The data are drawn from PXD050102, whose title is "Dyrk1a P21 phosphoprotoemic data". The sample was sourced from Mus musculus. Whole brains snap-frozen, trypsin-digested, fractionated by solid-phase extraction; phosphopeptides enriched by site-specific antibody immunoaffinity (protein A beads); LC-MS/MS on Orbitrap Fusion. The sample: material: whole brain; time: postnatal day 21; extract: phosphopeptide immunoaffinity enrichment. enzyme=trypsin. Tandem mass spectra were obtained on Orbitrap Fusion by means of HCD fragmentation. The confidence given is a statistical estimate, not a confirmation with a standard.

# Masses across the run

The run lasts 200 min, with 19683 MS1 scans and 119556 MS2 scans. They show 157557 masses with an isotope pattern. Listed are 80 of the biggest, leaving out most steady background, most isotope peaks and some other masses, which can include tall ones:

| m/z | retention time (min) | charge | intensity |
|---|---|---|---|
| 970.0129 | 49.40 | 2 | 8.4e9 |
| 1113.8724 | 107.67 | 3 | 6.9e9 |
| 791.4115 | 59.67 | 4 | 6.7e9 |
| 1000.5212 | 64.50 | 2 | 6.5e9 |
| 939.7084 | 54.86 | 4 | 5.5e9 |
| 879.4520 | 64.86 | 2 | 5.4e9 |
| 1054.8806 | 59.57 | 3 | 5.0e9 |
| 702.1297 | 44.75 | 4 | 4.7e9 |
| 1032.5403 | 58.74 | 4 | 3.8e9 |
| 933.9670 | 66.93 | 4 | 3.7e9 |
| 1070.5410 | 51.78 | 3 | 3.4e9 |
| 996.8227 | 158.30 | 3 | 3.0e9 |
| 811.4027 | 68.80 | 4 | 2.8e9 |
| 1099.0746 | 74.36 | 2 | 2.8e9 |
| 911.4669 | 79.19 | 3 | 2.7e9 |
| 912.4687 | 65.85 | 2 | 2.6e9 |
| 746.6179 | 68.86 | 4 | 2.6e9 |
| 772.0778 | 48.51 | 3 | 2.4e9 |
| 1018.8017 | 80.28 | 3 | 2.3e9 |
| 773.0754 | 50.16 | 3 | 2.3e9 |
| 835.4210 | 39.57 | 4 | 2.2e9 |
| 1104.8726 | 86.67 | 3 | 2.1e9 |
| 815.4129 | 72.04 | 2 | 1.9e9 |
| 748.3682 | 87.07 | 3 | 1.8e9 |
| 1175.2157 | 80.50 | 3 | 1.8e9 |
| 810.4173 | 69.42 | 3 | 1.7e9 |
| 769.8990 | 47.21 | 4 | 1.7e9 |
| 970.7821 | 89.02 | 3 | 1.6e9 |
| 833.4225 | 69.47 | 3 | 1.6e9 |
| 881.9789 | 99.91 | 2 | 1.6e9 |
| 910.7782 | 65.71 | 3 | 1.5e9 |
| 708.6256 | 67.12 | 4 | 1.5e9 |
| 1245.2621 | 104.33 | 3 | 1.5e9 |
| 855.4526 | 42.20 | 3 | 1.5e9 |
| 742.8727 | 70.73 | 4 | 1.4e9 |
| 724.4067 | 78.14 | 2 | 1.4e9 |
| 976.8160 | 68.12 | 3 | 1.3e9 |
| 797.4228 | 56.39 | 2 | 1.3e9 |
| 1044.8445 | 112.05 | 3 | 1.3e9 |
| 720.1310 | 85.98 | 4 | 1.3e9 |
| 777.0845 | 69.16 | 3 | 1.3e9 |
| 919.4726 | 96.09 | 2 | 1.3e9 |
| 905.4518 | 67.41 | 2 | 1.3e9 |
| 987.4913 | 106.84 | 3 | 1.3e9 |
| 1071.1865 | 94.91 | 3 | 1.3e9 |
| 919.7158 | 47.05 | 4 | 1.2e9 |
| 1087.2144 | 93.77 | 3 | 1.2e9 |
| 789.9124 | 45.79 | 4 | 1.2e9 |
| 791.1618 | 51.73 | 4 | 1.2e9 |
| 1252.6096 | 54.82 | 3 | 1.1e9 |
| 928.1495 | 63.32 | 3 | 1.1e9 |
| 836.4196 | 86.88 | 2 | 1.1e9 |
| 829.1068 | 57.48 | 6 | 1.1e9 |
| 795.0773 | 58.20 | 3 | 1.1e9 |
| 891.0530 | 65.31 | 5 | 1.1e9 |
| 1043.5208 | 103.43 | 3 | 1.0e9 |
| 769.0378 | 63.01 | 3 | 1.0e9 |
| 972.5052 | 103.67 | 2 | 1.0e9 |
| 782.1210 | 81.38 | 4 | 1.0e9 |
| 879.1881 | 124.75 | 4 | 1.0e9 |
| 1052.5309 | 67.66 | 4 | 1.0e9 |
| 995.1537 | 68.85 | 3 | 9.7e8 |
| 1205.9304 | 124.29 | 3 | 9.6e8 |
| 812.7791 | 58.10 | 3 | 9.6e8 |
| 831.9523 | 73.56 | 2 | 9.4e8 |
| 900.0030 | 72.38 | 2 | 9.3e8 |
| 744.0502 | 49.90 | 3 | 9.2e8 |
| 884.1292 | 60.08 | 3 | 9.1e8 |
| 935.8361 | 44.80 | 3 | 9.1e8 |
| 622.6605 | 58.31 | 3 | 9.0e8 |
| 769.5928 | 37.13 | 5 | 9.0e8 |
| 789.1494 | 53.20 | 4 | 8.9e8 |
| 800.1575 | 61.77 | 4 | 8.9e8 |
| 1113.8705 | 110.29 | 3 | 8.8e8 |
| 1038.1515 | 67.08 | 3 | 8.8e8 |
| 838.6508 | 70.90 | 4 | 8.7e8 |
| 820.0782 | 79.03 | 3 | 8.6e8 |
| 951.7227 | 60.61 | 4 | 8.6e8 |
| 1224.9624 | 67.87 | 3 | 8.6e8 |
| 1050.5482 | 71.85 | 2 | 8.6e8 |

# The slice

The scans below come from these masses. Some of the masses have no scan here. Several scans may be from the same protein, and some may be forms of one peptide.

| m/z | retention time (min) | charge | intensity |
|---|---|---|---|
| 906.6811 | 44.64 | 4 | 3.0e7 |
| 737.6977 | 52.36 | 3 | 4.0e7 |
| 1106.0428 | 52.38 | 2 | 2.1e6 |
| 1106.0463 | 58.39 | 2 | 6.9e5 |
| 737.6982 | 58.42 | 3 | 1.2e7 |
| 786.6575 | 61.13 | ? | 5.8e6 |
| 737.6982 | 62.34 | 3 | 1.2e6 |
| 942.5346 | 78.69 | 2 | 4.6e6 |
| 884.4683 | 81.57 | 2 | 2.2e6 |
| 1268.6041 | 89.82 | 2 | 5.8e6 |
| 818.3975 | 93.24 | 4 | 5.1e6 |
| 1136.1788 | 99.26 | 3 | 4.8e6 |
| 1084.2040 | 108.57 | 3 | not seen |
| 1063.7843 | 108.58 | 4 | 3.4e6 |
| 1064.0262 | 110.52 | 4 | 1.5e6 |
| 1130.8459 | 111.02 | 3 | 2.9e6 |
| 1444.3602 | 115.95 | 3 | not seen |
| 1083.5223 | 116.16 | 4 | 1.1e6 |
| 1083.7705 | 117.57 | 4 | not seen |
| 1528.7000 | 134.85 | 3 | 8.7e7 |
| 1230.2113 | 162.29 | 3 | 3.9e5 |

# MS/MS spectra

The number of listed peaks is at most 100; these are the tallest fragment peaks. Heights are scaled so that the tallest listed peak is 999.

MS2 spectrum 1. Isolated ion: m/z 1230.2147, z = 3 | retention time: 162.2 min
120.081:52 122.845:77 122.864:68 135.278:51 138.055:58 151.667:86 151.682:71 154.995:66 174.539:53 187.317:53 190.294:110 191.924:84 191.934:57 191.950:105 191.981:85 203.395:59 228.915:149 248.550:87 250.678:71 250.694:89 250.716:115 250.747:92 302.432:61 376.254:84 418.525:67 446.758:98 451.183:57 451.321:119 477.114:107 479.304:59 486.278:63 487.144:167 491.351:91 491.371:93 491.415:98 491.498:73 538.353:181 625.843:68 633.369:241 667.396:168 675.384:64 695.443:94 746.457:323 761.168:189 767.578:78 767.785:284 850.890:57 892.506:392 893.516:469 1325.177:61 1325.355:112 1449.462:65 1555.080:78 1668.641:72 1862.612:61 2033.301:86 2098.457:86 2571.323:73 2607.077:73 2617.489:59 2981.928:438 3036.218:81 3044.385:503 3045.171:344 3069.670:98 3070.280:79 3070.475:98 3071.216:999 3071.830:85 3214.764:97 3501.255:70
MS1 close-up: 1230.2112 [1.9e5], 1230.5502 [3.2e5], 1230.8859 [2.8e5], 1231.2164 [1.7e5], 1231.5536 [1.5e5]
Fragment ions: F immonium 120.08, b1 376.25, y5^2+ 446.76, y1 451.32, y2 538.35, y8^2+ 625.84, b3 633.37, y3 667.40, b4 746.46, y5 892.51, b5 893.52
Candidate: (+304.21)-AWALFPPSDDY(+79.97)DDTDDDDPFNPQESK(+304.21)
Estimated confidence: tentative
Close rivals: (+304.21)-AWALFPPS(+79.97)DDYDDTDDDDPFNPQESK(+304.21) [doubtful]; (+304.21)-AWALFPPSDDYDDT(+79.97)DDDDPFNPQESK(+304.21) [doubtful]
Same sequence; the site is what is uncertain.

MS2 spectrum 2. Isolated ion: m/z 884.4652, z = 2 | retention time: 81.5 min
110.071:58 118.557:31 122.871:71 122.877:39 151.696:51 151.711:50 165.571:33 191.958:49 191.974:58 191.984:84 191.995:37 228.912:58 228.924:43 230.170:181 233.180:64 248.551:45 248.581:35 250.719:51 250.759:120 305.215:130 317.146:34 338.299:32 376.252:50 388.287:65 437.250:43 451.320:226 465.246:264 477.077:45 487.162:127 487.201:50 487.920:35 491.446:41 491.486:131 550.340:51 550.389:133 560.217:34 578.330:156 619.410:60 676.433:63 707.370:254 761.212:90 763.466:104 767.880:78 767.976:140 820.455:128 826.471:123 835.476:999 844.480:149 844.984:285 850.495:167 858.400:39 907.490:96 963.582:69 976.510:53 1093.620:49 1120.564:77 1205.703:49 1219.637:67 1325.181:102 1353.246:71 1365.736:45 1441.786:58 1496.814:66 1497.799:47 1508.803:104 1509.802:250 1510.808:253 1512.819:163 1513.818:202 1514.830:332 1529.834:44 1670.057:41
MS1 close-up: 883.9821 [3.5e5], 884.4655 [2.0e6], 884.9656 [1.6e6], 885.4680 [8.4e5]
Fragment ions: intact tag 305.22, a1 437.25, y1 451.32, b1 465.25, a2 550.34, y2 550.39, b2 578.33, y3-H3PO4 619.41, y4-H3PO4 676.43, b3 707.37, y5-H3PO4 763.47, b4 820.46, precursor-H3PO4^2+ 835.48, y6-H3PO4 850.50, b5 907.49, y7-H3PO4 963.58, b6-H2O 976.51, b8-H3PO4 1120.56, y9-H3PO4 1205.70, b9-H3PO4 1219.64
Candidate: (+304.21)-C(+57.02)IELSSGS(+79.97)VK(+304.21)
Estimated confidence: confident
Close rivals: none

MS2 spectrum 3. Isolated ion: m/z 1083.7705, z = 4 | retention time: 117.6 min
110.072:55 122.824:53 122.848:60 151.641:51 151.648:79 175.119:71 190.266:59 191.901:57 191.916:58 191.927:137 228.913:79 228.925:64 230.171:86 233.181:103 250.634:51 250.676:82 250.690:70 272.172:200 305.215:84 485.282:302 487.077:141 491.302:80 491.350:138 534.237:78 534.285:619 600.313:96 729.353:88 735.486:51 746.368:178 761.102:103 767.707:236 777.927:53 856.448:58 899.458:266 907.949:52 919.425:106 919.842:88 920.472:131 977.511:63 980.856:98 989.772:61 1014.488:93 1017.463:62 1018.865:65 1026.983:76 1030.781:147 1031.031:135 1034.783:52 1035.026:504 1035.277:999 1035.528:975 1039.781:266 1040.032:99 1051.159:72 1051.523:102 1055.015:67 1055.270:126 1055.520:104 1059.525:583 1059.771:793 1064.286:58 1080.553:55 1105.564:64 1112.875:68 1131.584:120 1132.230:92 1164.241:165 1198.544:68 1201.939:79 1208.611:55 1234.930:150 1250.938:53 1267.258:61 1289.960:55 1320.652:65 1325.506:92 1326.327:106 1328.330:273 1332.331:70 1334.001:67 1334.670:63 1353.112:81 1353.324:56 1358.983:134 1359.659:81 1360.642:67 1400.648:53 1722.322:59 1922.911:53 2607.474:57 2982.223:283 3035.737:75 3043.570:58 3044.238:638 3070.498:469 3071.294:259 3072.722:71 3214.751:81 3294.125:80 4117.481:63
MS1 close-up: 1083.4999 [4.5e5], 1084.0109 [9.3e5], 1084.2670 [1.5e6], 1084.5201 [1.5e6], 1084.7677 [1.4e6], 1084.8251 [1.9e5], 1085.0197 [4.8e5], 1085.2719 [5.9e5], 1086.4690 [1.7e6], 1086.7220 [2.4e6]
Fragment ions: y1 175.12, y2 272.17, intact tag 305.22, y4 485.28, b2 534.29, y5 600.31, y6 729.35, b4 746.37, b10^2+ 856.45, y8 899.46, b11^2+ 920.47, b19^3+ 1051.52, b14^2+ 1105.56
Candidate: (+304.21)-NDPDAGK(+304.21)EFEQIEQLK(+304.21)S(+79.97)DDS(+79.97)NGIEN(+0.98)NVPR
Estimated confidence: fairly confident
Close rivals: none

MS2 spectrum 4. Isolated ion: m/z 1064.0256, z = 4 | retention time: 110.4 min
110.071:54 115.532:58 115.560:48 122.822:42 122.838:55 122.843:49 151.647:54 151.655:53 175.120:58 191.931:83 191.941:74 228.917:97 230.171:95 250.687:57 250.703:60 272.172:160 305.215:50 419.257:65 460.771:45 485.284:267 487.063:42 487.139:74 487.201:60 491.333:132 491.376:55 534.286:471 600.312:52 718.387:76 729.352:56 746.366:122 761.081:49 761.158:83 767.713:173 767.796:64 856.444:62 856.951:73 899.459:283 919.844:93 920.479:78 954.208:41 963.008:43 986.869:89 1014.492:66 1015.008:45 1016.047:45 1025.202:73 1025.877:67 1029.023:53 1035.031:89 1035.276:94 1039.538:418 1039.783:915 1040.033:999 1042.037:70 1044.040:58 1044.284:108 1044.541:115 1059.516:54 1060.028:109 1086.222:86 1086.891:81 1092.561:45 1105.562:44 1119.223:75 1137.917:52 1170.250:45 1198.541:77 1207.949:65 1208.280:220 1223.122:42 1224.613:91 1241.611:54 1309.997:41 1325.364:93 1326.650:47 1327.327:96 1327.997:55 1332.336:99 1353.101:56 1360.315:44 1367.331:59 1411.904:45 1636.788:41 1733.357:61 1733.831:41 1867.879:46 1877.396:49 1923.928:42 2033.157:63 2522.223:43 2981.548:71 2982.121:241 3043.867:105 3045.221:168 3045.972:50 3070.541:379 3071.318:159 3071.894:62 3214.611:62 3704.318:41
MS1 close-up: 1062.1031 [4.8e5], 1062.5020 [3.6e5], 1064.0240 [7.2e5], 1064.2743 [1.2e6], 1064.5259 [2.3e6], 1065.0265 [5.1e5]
Fragment ions: y1 175.12, y2 272.17, intact tag 305.22, b1 419.26, y4 485.28, b2 534.29, y5 600.31, b8^2+ 718.39, y6 729.35, b4 746.37, b10^2+ 856.44, b10^2+ 13C 856.95, y8 899.46, b11^2+ 920.48, precursor-NH3^4+ 1059.52, b14^2+ 1105.56, y11-NH3 1198.54
Candidate: (+304.21)-NDPDAGK(+304.21)EFEQIEQLK(+304.21)S(+79.97)DDSNGIEN(+0.98)NVPR via the M+1 peak
Estimated confidence: fairly confident
Close rivals: none

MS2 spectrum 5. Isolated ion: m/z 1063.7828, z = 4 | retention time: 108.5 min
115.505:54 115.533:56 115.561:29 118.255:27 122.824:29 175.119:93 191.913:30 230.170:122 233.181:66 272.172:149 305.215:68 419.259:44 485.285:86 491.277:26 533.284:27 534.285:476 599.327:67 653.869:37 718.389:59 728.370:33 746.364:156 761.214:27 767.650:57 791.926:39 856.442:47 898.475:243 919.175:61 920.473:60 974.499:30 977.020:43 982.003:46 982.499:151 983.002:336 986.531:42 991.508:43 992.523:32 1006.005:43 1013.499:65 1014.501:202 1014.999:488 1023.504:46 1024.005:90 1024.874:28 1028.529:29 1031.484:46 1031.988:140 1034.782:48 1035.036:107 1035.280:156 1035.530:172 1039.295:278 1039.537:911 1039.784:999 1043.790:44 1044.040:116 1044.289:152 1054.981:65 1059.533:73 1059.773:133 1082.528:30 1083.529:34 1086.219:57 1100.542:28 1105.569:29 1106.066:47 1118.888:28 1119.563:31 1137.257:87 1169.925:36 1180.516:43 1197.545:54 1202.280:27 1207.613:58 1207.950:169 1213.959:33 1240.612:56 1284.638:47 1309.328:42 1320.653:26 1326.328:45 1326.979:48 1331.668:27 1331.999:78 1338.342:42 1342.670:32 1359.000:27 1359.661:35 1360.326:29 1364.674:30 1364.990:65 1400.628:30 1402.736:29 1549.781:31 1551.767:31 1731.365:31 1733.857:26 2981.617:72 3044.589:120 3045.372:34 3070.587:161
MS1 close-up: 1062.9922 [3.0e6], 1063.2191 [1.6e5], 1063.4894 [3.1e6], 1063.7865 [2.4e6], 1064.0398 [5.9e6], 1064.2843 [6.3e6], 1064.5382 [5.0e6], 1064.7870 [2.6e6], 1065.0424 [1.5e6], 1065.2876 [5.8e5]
Against scan 3, the neutral mass is about 79.95 Da lighter. Recurring here: scan 3's b2, b4, b10^2+, b11^2+, b14^2+, y1, y2 and y4.
Fragment ions: y1 175.12, y2 272.17, intact tag 305.22, b1 419.26, y4 485.29, b2 534.29, y5 599.33, b7^2+ 653.87, b8^2+ 718.39, y6 728.37, b4 746.36, b9^2+ 791.93, b10^2+ 856.44, y8 898.48, b16^3+ 919.18, b11^2+ 920.47, b12^2+ 977.02, y9 1013.50, precursor-H3PO4^4+ 1039.30, precursor-H3PO4^4+ 13C 1039.54, precursor-H3PO4^4+ 13C2 1039.78, precursor-NH3^4+ 1059.53, y10-H2O 1082.53, y10-H2O 13C 1083.53, y10 1100.54, b14^2+ 1105.57, b14^2+ 13C 1106.07, b21^3+ 1118.89, y11-H2O 1197.55
Candidate: (+304.21)-NDPDAGK(+304.21)EFEQIEQLK(+304.21)S(+79.97)DDSN(+0.98)GIENNVPR
Estimated confidence: fairly confident
Close rivals: none

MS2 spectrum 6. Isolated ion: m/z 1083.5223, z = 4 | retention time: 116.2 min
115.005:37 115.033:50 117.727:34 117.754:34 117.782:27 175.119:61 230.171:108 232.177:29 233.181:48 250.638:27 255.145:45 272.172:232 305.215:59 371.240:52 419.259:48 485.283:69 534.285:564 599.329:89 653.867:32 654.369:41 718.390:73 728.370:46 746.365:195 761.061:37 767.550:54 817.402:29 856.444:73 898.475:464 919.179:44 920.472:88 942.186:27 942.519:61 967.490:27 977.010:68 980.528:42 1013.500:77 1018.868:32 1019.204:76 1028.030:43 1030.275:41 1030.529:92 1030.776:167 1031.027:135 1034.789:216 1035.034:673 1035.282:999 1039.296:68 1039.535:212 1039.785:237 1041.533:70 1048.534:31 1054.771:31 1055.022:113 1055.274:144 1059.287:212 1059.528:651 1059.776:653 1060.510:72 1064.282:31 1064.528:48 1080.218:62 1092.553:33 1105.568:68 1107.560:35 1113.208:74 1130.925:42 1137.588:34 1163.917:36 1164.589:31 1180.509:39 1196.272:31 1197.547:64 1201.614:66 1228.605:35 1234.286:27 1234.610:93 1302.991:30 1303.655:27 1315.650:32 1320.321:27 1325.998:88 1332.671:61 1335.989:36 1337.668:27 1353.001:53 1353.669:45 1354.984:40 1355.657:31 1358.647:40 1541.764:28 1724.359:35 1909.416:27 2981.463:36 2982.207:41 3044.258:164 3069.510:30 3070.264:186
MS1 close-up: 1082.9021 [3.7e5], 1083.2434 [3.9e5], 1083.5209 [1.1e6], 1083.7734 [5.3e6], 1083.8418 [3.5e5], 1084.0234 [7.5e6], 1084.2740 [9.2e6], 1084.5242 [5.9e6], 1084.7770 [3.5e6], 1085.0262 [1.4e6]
Against scan 3, the neutral mass is about 0.99 Da lighter. Recurring here: that scan's b2, b4, b10^2+, b11^2+, b14^2+, y1, y2 and y4. Moved by the same mass: scan 3's y5 to 599.33, y6 to 728.37, y8 to 898.48.
Fragment ions: y1 175.12, y2-NH3 255.15, y2 272.17, intact tag 305.22, y3 371.24, b1 419.26, y4 485.28, b2 534.29, y5 599.33, b7^2+ 653.87, b7^2+ 13C 654.37, b8^2+ 718.39, y6 728.37, b4 746.37, b5 817.40, b10^2+ 856.44, y8 898.48, b16^3+ 919.18, b11^2+ 920.47, b12^2+ 977.01, b13^2+ 1041.53, b14^2+ 1105.57
Candidate: (+304.21)-NDPDAGK(+304.21)EFEQIEQLK(+304.21)S(+79.97)DDS(+79.97)NGIENNVPR
Estimated confidence: confident
Close rivals: none

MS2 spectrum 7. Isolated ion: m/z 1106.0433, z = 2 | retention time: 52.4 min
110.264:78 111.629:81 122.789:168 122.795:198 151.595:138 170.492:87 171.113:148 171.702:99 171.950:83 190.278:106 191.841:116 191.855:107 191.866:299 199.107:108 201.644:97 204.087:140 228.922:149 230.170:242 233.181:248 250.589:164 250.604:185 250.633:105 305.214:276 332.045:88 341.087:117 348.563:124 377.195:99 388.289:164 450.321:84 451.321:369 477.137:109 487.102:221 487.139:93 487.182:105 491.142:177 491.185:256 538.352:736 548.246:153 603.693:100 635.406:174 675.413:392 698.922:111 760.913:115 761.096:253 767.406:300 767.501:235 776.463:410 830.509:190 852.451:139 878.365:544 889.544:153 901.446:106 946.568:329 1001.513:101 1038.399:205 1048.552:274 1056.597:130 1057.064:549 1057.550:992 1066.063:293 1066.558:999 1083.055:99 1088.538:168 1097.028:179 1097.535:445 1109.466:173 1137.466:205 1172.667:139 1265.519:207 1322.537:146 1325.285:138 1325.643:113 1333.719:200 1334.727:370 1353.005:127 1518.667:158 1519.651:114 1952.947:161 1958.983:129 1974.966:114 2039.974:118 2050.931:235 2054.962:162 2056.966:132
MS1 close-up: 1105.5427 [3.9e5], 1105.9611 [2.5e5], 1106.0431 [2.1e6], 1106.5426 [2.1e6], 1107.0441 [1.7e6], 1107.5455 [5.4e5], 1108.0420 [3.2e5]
Fragment ions: intact tag 305.21, y1 451.32, y2 538.35, b1 548.25, y3 675.41, y4 776.46, b4 878.37, y5 889.54, y6 946.57, b5 1038.40, precursor-H3PO4^2+ 1057.06, precursor-H2O^2+ 1097.03, precursor-NH3^2+ 1097.54, a6 1109.47, b6 1137.47, b7 1265.52, b8 1322.54, y9 1333.72, b10-H2O 1518.67, b10-NH3 1519.65
Candidate: (+304.21)-Y(+79.97)NTDC(+57.02)VQGLTHSK(+304.21)
Estimated confidence: confident
Close rivals: none

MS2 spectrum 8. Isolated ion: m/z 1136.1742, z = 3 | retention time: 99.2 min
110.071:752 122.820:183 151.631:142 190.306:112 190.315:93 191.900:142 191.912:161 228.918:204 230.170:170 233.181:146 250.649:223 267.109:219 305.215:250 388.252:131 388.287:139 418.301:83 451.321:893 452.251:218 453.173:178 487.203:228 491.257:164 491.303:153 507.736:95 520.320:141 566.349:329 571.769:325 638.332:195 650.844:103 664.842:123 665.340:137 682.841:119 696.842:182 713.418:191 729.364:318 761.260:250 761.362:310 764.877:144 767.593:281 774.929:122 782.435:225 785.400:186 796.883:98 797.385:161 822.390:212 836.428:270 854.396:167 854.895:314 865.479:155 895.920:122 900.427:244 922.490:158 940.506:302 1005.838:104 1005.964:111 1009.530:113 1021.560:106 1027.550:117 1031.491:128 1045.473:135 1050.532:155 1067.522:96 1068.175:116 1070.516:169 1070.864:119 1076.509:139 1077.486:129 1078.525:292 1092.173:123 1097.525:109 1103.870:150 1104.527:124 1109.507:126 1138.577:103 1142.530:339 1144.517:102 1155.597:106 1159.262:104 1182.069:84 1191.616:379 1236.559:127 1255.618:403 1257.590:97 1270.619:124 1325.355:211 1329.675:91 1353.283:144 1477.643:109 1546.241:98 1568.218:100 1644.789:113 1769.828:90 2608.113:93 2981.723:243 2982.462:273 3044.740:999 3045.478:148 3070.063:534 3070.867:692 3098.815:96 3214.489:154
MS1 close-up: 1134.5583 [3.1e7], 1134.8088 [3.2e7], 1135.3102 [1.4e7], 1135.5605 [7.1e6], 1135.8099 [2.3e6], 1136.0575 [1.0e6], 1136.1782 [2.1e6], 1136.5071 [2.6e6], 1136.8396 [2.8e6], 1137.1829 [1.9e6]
Fragment ions: H immonium 110.07, intact tag 305.22, y1 451.32, b1 452.25, internal-HEAD 453.17, y2 566.35, b2 638.33, b8^2+ 696.84, y3 713.42, b9^2+ 761.36, y4-H3PO4 782.44, b3 785.40, b10^2+ 796.88, b10^2+ 13C 797.39, b4-CH4SO 836.43, b11^2+ 854.40, b11^2+ 13C 854.90, b12-H2O^2+ 895.92, b4 900.43, y6-H3PO4 940.51, y7-H3PO4 1027.55, b15^2+ 1077.49, b6-CH4SO 1078.53, b6 1142.53, y8-H3PO4 1155.60, b7-CH4SO 1191.62, y8-NH3 1236.56, b7 1255.62, y9-H3PO4 1270.62
Candidate: (+304.21)-M(+15.99)WFDNQIHEADTTEDQSGTS(+79.97)FDK(+304.21)
Estimated confidence: fairly confident
Close rivals: none

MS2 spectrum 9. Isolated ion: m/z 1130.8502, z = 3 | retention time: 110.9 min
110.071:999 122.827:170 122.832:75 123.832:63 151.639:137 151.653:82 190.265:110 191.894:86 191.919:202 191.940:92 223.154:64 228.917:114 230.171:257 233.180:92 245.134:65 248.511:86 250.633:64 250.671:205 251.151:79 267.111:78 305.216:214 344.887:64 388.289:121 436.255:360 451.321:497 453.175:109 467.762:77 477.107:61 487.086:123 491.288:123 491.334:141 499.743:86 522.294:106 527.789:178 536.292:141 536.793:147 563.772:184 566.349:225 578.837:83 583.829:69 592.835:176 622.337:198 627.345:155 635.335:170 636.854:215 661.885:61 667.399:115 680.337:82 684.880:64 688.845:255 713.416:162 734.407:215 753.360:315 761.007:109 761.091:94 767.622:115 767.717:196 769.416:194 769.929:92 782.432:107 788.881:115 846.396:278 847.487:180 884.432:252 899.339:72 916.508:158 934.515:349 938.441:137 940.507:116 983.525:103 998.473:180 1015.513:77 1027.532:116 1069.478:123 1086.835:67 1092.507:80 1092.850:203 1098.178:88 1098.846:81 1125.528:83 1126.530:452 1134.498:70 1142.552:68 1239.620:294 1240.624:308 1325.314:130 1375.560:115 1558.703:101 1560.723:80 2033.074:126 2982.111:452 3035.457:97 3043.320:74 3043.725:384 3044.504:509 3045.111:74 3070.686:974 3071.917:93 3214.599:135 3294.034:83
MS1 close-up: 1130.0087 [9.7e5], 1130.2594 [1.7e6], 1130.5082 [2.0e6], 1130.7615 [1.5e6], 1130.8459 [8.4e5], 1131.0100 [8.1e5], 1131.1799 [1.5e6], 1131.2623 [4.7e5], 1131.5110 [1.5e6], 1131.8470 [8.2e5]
Relative to scan 8, the neutral mass is about 15.97 Da lighter. Recurring here: scan 8's y1, y2 and y3. Moved by the same mass, divided by the ion's charge: that scan's b7 to 1239.62, b8^2+ to 688.85, b9^2+ to 753.36, b10^2+ to 788.88, b11^2+ to 846.40.
Fragment ions: H immonium 110.07, intact tag 305.22, b1 436.26, y1 451.32, internal-HEAD 453.18, y2 566.35, b2 622.34, b8^2+ 688.85, y3 713.42, b9^2+ 753.36, y4-H3PO4 782.43, b10^2+ 788.88, b11^2+ 846.40, b4 884.43, b13-H2O^2+ 938.44, y6-H3PO4 940.51, b5 998.47, y7-H3PO4 1027.53, b15^2+ 1069.48, precursor-H3PO4^3+ 1098.18, y7 1125.53, b6 1126.53, b7 1239.62, b7 13C 1240.62
Candidate: (+304.21)-MWFDNQIHEADTTEDQSGTS(+79.97)FDK(+304.21)
Estimated confidence: fairly confident
Close rivals: (+304.21)-MWFDNQIHEADTTEDQSGT(+79.97)SFDK(+304.21) [doubtful]
Same sequence; the site is what is uncertain.

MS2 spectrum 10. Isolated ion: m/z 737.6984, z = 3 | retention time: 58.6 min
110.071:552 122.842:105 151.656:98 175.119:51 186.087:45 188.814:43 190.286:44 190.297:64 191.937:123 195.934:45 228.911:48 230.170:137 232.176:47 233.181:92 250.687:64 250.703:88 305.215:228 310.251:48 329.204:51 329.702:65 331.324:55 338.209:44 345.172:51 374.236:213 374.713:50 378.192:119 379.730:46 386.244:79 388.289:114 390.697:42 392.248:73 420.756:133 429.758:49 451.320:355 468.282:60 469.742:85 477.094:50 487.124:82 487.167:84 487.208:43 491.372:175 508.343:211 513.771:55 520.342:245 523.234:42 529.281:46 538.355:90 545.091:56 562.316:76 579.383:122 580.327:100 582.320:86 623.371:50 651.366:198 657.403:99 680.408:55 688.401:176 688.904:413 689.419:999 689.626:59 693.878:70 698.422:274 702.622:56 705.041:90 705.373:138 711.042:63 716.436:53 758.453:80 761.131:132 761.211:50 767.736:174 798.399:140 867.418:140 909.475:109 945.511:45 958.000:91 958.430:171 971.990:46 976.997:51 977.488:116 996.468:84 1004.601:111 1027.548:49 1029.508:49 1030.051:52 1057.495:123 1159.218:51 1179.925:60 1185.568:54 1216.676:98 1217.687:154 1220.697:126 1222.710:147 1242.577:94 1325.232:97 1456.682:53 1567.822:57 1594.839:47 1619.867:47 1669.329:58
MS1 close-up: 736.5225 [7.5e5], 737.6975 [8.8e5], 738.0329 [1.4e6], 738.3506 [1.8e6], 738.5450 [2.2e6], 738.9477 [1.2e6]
Fragment ions: H immonium 110.07, intact tag 305.22, y3-H3PO4^2+ 329.20, y3^2+ 378.19, y4-H3PO4^2+ 379.73, y1 451.32, b1 468.28, y6^2+ 513.77, y2-H3PO4 520.34, b2 582.32, y3-H3PO4 657.40, precursor-H3PO4^3+ 705.04, precursor-H3PO4^3+ 13C 705.37, y4-H3PO4 758.45, b4 798.40, b5 958.43, a6 1029.51, b6 1057.50, b7 1185.57, b8 1242.58
Candidate: (+304.21)-YNTDC(+57.02)VQGLTHS(+79.97)K(+304.21)
Estimated confidence: fairly confident
Close rivals: none

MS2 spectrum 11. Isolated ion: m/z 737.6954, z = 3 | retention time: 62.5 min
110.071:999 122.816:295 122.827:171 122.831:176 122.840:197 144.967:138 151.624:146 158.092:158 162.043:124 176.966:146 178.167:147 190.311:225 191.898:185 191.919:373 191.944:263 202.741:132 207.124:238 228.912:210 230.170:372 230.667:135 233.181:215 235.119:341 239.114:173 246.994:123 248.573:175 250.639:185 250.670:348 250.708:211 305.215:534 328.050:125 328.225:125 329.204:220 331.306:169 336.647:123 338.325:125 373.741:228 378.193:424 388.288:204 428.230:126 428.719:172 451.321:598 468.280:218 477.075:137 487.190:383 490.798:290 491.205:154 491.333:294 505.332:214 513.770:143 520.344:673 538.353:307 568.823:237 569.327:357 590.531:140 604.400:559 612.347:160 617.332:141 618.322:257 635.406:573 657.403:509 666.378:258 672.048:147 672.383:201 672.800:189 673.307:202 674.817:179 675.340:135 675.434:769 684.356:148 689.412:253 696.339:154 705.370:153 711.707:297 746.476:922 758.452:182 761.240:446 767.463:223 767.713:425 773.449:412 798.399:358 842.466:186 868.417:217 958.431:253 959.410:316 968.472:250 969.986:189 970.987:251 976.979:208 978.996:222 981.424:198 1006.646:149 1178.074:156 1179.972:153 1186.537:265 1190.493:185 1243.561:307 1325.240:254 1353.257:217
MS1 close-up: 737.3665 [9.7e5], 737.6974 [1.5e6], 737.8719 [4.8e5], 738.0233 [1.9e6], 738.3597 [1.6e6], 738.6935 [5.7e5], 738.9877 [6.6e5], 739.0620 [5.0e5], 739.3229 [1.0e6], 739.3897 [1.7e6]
The same precursor as scan 10, but 4 min later. The peaks in common include scan 10's b1, b4, b5, y1, y3^2+ and y6^2+.
Fragment ions: H immonium 110.07, intact tag 305.22, y3-H3PO4^2+ 329.20, y3^2+ 378.19, y4^2+ 428.72, y1 451.32, b1 468.28, y6^2+ 513.77, y2-H3PO4 520.34, y2 618.32, y3-H3PO4 657.40, y4-H3PO4 758.45, b4 798.40, b5 958.43
Candidate: (+304.21)-YNTDC(+57.02)VQGLTHS(+79.97)K(+304.21)
Estimated confidence: fairly confident
Close rivals: none

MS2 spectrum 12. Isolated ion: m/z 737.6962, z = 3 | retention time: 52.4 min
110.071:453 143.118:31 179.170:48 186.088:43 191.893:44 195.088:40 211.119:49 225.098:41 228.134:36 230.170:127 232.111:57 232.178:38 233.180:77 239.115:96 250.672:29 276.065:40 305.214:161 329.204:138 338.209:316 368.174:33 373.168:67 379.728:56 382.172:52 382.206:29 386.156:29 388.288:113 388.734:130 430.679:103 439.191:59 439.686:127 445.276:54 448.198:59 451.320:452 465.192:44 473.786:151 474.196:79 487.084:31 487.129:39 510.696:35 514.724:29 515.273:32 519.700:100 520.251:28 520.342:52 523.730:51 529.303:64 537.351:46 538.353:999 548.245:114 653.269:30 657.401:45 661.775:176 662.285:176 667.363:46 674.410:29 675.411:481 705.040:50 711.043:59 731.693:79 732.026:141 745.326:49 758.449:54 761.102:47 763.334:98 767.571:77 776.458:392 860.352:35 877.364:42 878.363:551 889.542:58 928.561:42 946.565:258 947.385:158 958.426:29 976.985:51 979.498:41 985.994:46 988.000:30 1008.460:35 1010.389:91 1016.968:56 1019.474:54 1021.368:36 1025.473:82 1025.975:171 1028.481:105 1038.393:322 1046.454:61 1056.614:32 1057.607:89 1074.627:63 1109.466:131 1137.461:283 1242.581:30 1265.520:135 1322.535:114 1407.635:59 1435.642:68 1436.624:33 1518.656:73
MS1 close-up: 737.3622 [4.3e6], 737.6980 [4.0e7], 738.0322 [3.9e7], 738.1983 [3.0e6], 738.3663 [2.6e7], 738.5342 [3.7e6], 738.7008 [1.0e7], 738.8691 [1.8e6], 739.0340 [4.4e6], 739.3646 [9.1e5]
The same neutral mass as scan 7, at another charge and at about the same time. Shared peaks include scan 7's b7, b8, y1, y2, y3, y4, y5 and y6.
Fragment ions: H immonium 110.07, internal-QG 186.09, internal-TH-CO 211.12, internal-HS 225.10, internal-VQ 228.13, internal-TH 239.12, internal-DC(+57.02) 276.07, intact tag 305.21, y3-H2O^2+ 329.20, y3^2+ 338.21, y4-H2O^2+ 379.73, y4^2+ 388.73, y5^2+ 445.28, y1 451.32, y6^2+ 473.79, a1 520.25, y2-H2O 520.34, y7-NH3^2+ 529.30, y2 538.35, b1 548.25, y3-H2O 657.40, b2 662.29, y9^2+ 667.36, y3 675.41, precursor-H3PO4^3+ 705.04, precursor-H2O^3+ 731.69, precursor-NH3^3+ 732.03, b3-H2O 745.33, y4-H2O 758.45, b3 763.33, y4 776.46, b4-H2O 860.35, b4 878.36, y5 889.54, y6-H2O 928.56, y6 946.57, b5-NH3 1021.37, b5 1038.39, y7-H2O 1056.61, y7 1074.63, a6 1109.47, b6 1137.46, b7 1265.52, b8 1322.54, b10-H2O 1518.66
Candidate: (+304.21)-Y(+79.97)NTDC(+57.02)VQGLTHSK(+304.21)
Estimated confidence: confident
Close rivals: none

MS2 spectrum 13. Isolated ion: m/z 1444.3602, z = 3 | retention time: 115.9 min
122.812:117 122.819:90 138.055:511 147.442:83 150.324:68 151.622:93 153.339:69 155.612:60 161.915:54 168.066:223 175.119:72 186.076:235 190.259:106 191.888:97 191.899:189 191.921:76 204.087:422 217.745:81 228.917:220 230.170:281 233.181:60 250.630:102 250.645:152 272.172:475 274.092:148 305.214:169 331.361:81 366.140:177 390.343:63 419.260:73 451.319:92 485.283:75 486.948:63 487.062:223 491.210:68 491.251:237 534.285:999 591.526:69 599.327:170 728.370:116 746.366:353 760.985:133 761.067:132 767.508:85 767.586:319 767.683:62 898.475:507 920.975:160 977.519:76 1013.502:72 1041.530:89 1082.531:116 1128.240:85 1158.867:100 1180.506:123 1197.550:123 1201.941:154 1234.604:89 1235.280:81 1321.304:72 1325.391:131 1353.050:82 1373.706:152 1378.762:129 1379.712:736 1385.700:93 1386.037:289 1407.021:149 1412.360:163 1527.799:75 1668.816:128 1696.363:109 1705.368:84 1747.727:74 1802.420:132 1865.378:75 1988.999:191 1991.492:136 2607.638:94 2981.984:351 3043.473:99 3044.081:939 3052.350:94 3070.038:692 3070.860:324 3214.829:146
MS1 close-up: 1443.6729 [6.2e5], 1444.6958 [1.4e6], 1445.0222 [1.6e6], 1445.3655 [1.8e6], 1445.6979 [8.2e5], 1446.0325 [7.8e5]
Same neutral mass as scan 6, in a different charge state and at about the same time. Shared peaks include scan 6's b4, b13^2+, y1, y2, y4, y5, y6 and y8.
Fragment ions: y1 175.12, y2 272.17, intact tag 305.21, b1 419.26, y4 485.28, b2 534.29, y5 599.33, y6 728.37, b4 746.37, y8 898.48, b13^2+ 1041.53, b19-H3PO4^2+ 1527.80
Candidate: (+304.21)-NDPDAGK(+304.21)EFEQIEQLK(+304.21)S(+79.97)DDS(+79.97)NGIENNVPR
Estimated confidence: fairly confident
Close rivals: none

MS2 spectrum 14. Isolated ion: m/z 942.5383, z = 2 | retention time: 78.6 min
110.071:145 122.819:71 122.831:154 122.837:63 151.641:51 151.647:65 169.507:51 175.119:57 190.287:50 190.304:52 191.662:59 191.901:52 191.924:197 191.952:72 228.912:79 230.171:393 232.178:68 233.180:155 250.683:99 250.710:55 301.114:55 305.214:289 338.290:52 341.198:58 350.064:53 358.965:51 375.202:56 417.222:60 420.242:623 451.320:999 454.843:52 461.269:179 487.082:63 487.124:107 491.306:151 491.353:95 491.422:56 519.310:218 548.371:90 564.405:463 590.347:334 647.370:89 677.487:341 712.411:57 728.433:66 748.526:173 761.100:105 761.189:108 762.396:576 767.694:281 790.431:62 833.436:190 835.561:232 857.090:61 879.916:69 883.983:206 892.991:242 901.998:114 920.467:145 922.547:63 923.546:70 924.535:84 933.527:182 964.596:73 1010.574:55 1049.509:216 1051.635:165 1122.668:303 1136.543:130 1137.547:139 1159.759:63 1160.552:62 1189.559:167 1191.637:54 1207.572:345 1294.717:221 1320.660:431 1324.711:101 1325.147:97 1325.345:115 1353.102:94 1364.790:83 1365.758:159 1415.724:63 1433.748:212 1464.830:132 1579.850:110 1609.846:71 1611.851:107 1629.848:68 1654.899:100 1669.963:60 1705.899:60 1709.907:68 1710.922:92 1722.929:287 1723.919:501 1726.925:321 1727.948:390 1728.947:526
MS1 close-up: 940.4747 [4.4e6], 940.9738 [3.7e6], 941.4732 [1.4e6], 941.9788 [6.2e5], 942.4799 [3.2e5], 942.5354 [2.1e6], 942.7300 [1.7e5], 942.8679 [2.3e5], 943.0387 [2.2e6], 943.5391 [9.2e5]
Fragment ions: intact tag 305.21, b1 420.24, y1 451.32, b2 519.31, y2 564.41, b3 590.35, b4 647.37, y3 677.49, y4 748.53, b5 762.40, b6 833.44, y5 835.56, b7 920.47, precursor-H2O^2+ 933.53, y6 964.60, b8 1049.51, y7 1051.64, y8 1122.67, b9 1136.54, b9 13C 1137.55, b10-H2O 1189.56, b10 1207.57, y10 1294.72, b11 1320.66, y11 1365.76, b12-H2O 1415.72, b12 1433.75, y12 1464.83
Candidate: (+304.21)-DVAGDASESALLK(+304.21)
Estimated confidence: confident
Close rivals: none

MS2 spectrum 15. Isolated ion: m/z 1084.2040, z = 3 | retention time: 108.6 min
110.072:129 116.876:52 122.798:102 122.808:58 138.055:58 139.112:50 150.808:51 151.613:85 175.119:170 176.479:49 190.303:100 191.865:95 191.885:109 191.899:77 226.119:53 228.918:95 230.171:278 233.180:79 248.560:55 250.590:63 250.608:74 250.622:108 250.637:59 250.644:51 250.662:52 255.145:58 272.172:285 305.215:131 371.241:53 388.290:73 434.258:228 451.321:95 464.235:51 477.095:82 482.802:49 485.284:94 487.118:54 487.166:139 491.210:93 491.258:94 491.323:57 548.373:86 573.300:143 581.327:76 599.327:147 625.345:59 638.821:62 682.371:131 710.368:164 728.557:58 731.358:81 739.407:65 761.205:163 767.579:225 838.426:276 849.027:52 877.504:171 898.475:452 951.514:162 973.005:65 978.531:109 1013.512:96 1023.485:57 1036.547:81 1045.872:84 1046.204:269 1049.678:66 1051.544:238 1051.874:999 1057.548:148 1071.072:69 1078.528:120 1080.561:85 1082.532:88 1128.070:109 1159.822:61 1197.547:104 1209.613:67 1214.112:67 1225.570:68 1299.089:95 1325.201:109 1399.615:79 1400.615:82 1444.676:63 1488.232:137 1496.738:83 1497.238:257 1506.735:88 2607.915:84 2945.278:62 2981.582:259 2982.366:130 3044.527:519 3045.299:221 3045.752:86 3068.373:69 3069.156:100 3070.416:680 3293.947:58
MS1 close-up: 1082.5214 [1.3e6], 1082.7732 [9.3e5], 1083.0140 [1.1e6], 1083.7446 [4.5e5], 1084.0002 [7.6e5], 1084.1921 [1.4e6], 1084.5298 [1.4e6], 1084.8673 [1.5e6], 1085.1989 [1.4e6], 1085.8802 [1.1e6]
Against scan 5, this peptide measures about 1001.51 Da lighter. Shared peaks include scan 5's y1, y2, y4, y5, y8 and y9.
Fragment ions: y1 175.12, y2-NH3 255.15, y2 272.17, intact tag 305.22, y3 371.24, b1 434.26, y4 485.28, b2 581.33, y5 599.33, a3 682.37, b3 710.37, b4 838.43, b9^2+ 877.50, y8 898.48, b5 951.51, y15-H3PO4^2+ 973.01, b11^2+ 978.53, y9 1013.51, precursor-H3PO4^3+ 1051.54, precursor-NH3^3+ 1078.53, b6 1080.56, y10-H3PO4 1082.53, b14-H3PO4^2+ 1128.07, y11-H3PO4 1197.55, y13-H3PO4 1399.62, y13-H3PO4 13C 1400.62
Candidate: (+304.21)-EFEQIEQLK(+304.21)SDDS(+79.97)N(+0.98)GIENNVPR
Estimated confidence: fairly confident
Close rivals: none

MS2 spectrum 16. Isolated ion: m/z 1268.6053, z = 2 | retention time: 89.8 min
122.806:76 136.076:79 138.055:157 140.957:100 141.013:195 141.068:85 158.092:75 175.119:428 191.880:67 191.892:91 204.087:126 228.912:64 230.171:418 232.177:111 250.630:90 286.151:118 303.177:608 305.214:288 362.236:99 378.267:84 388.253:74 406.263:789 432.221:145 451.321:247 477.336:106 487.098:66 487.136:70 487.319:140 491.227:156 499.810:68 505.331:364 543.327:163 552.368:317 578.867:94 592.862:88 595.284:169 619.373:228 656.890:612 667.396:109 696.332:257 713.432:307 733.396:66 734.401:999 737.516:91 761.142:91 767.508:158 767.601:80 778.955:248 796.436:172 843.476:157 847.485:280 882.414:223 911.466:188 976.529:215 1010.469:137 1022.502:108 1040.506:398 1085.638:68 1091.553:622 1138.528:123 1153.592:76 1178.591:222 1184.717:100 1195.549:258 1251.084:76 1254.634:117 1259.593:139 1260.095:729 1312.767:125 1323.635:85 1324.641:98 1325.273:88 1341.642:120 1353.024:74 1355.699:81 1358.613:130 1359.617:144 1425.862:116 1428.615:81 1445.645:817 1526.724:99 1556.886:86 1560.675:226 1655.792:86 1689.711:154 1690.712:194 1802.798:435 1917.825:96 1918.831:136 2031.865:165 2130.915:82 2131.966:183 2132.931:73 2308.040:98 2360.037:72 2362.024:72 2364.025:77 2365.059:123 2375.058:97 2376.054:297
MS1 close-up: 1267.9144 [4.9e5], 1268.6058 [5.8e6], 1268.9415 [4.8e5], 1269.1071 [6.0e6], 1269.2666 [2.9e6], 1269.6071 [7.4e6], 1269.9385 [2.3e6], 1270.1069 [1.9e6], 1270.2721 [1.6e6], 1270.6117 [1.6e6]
Fragment ions: Y immonium 136.08, y1-NH3 158.09, y1 175.12, y2-NH3 286.15, y2 303.18, intact tag 305.21, a1 378.27, b1 406.26, y3 432.22, a2 477.34, b2-H2O 487.32, b2 505.33, y4 595.28, b3 619.37, y5 696.33, b4 734.40, b5 847.49, y6 882.41, b6 976.53, y7 1010.47, b7 1091.55, y8 1138.53, b8 1178.59, y9 1195.55, precursor-H2O^2+ 1259.59, precursor-NH3^2+ 1260.10, b9-H2O 1323.64, b9-H2O 13C 1324.64, b9 1341.64, y10 1358.61, y10 13C 1359.62, y11-NH3 1428.62, y11 1445.65, b11 1526.72, y12 1560.68, y13 1689.71, y13 13C 1690.71, y14 1802.80, y15 1917.83, y15 13C 1918.83, y16 2031.87
Candidate: (+304.21)-TVNDLEDSYGQQWTYEQR
Estimated confidence: confident
Close rivals: none

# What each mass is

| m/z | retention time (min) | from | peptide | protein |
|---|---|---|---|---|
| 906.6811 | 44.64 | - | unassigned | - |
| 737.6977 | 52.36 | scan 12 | (+304.21)-Y(+79.97)NTDC(+57.02)VQGLTHSK(+304.21) | Atp1a3 |
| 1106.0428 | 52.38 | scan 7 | (+304.21)-Y(+79.97)NTDC(+57.02)VQGLTHSK(+304.21) | Atp1a3 |
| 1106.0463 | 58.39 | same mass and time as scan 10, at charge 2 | (+304.21)-YNTDC(+57.02)VQGLTHS(+79.97)K(+304.21) | Atp1a3 |
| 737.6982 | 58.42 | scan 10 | (+304.21)-YNTDC(+57.02)VQGLTHS(+79.97)K(+304.21) | Atp1a3 |
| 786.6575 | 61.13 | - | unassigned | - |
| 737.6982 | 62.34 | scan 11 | (+304.21)-YNTDC(+57.02)VQGLTHS(+79.97)K(+304.21) | Atp1a3 |
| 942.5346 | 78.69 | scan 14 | (+304.21)-DVAGDASESALLK(+304.21) | Atp1a3 |
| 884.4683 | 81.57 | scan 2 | (+304.21)-C(+57.02)IELSSGS(+79.97)VK(+304.21) | Atp1a3 |
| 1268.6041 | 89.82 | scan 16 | (+304.21)-TVNDLEDSYGQQWTYEQR | Atp1a3 |
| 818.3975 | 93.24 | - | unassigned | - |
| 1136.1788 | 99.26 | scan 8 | (+304.21)-M(+15.99)WFDNQIHEADTTEDQSGTS(+79.97)FDK(+304.21) | Atp1a3 |
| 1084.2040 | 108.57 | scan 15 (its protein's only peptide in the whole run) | (+304.21)-EFEQIEQLK(+304.21)SDDS(+79.97)N(+0.98)GIENNVPR | Emb (rests on one peptide) |
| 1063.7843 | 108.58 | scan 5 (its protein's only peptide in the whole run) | (+304.21)-NDPDAGK(+304.21)EFEQIEQLK(+304.21)S(+79.97)DDSN(+0.98)GIENNVPR | Emb (rests on one peptide) |
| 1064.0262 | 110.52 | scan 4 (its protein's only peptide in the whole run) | (+304.21)-NDPDAGK(+304.21)EFEQIEQLK(+304.21)S(+79.97)DDSNGIEN(+0.98)NVPR via the M+1 peak | Emb (rests on one peptide) |
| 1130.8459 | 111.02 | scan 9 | (+304.21)-MWFDNQIHEADTTEDQSGTS(+79.97)FDK(+304.21) (site uncertain) | Atp1a3 |
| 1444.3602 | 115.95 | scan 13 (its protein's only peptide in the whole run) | (+304.21)-NDPDAGK(+304.21)EFEQIEQLK(+304.21)S(+79.97)DDS(+79.97)NGIENNVPR | Emb (rests on one peptide) |
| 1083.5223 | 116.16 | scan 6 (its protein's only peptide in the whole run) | (+304.21)-NDPDAGK(+304.21)EFEQIEQLK(+304.21)S(+79.97)DDS(+79.97)NGIENNVPR | Emb (rests on one peptide) |
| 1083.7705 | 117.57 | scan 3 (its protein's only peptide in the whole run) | (+304.21)-NDPDAGK(+304.21)EFEQIEQLK(+304.21)S(+79.97)DDS(+79.97)NGIEN(+0.98)NVPR | Emb (rests on one peptide) |
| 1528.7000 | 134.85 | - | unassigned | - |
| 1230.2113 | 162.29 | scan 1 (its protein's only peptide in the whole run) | (+304.21)-AWALFPPSDDY(+79.97)DDTDDDDPFNPQESK(+304.21) (site uncertain) | Ttyh1 (rests on one peptide) |

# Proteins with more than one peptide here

- Scans 2, 7, 8, 9, 10, 11, 12, 14 and 16: 5 peptides of Sodium/potassium-transporting ATPase subunit alpha-3 (Atp1a3, Q6PIC6). These scans cover residues 45-57, 381-403, 436-458 and 884-901 of its 1013 residues.
- Scans 3, 4, 5, 6, 13 and 15: 2 peptides of Embigin (Emb, P21995). These scans cover residues 293-321 of its 330 residues.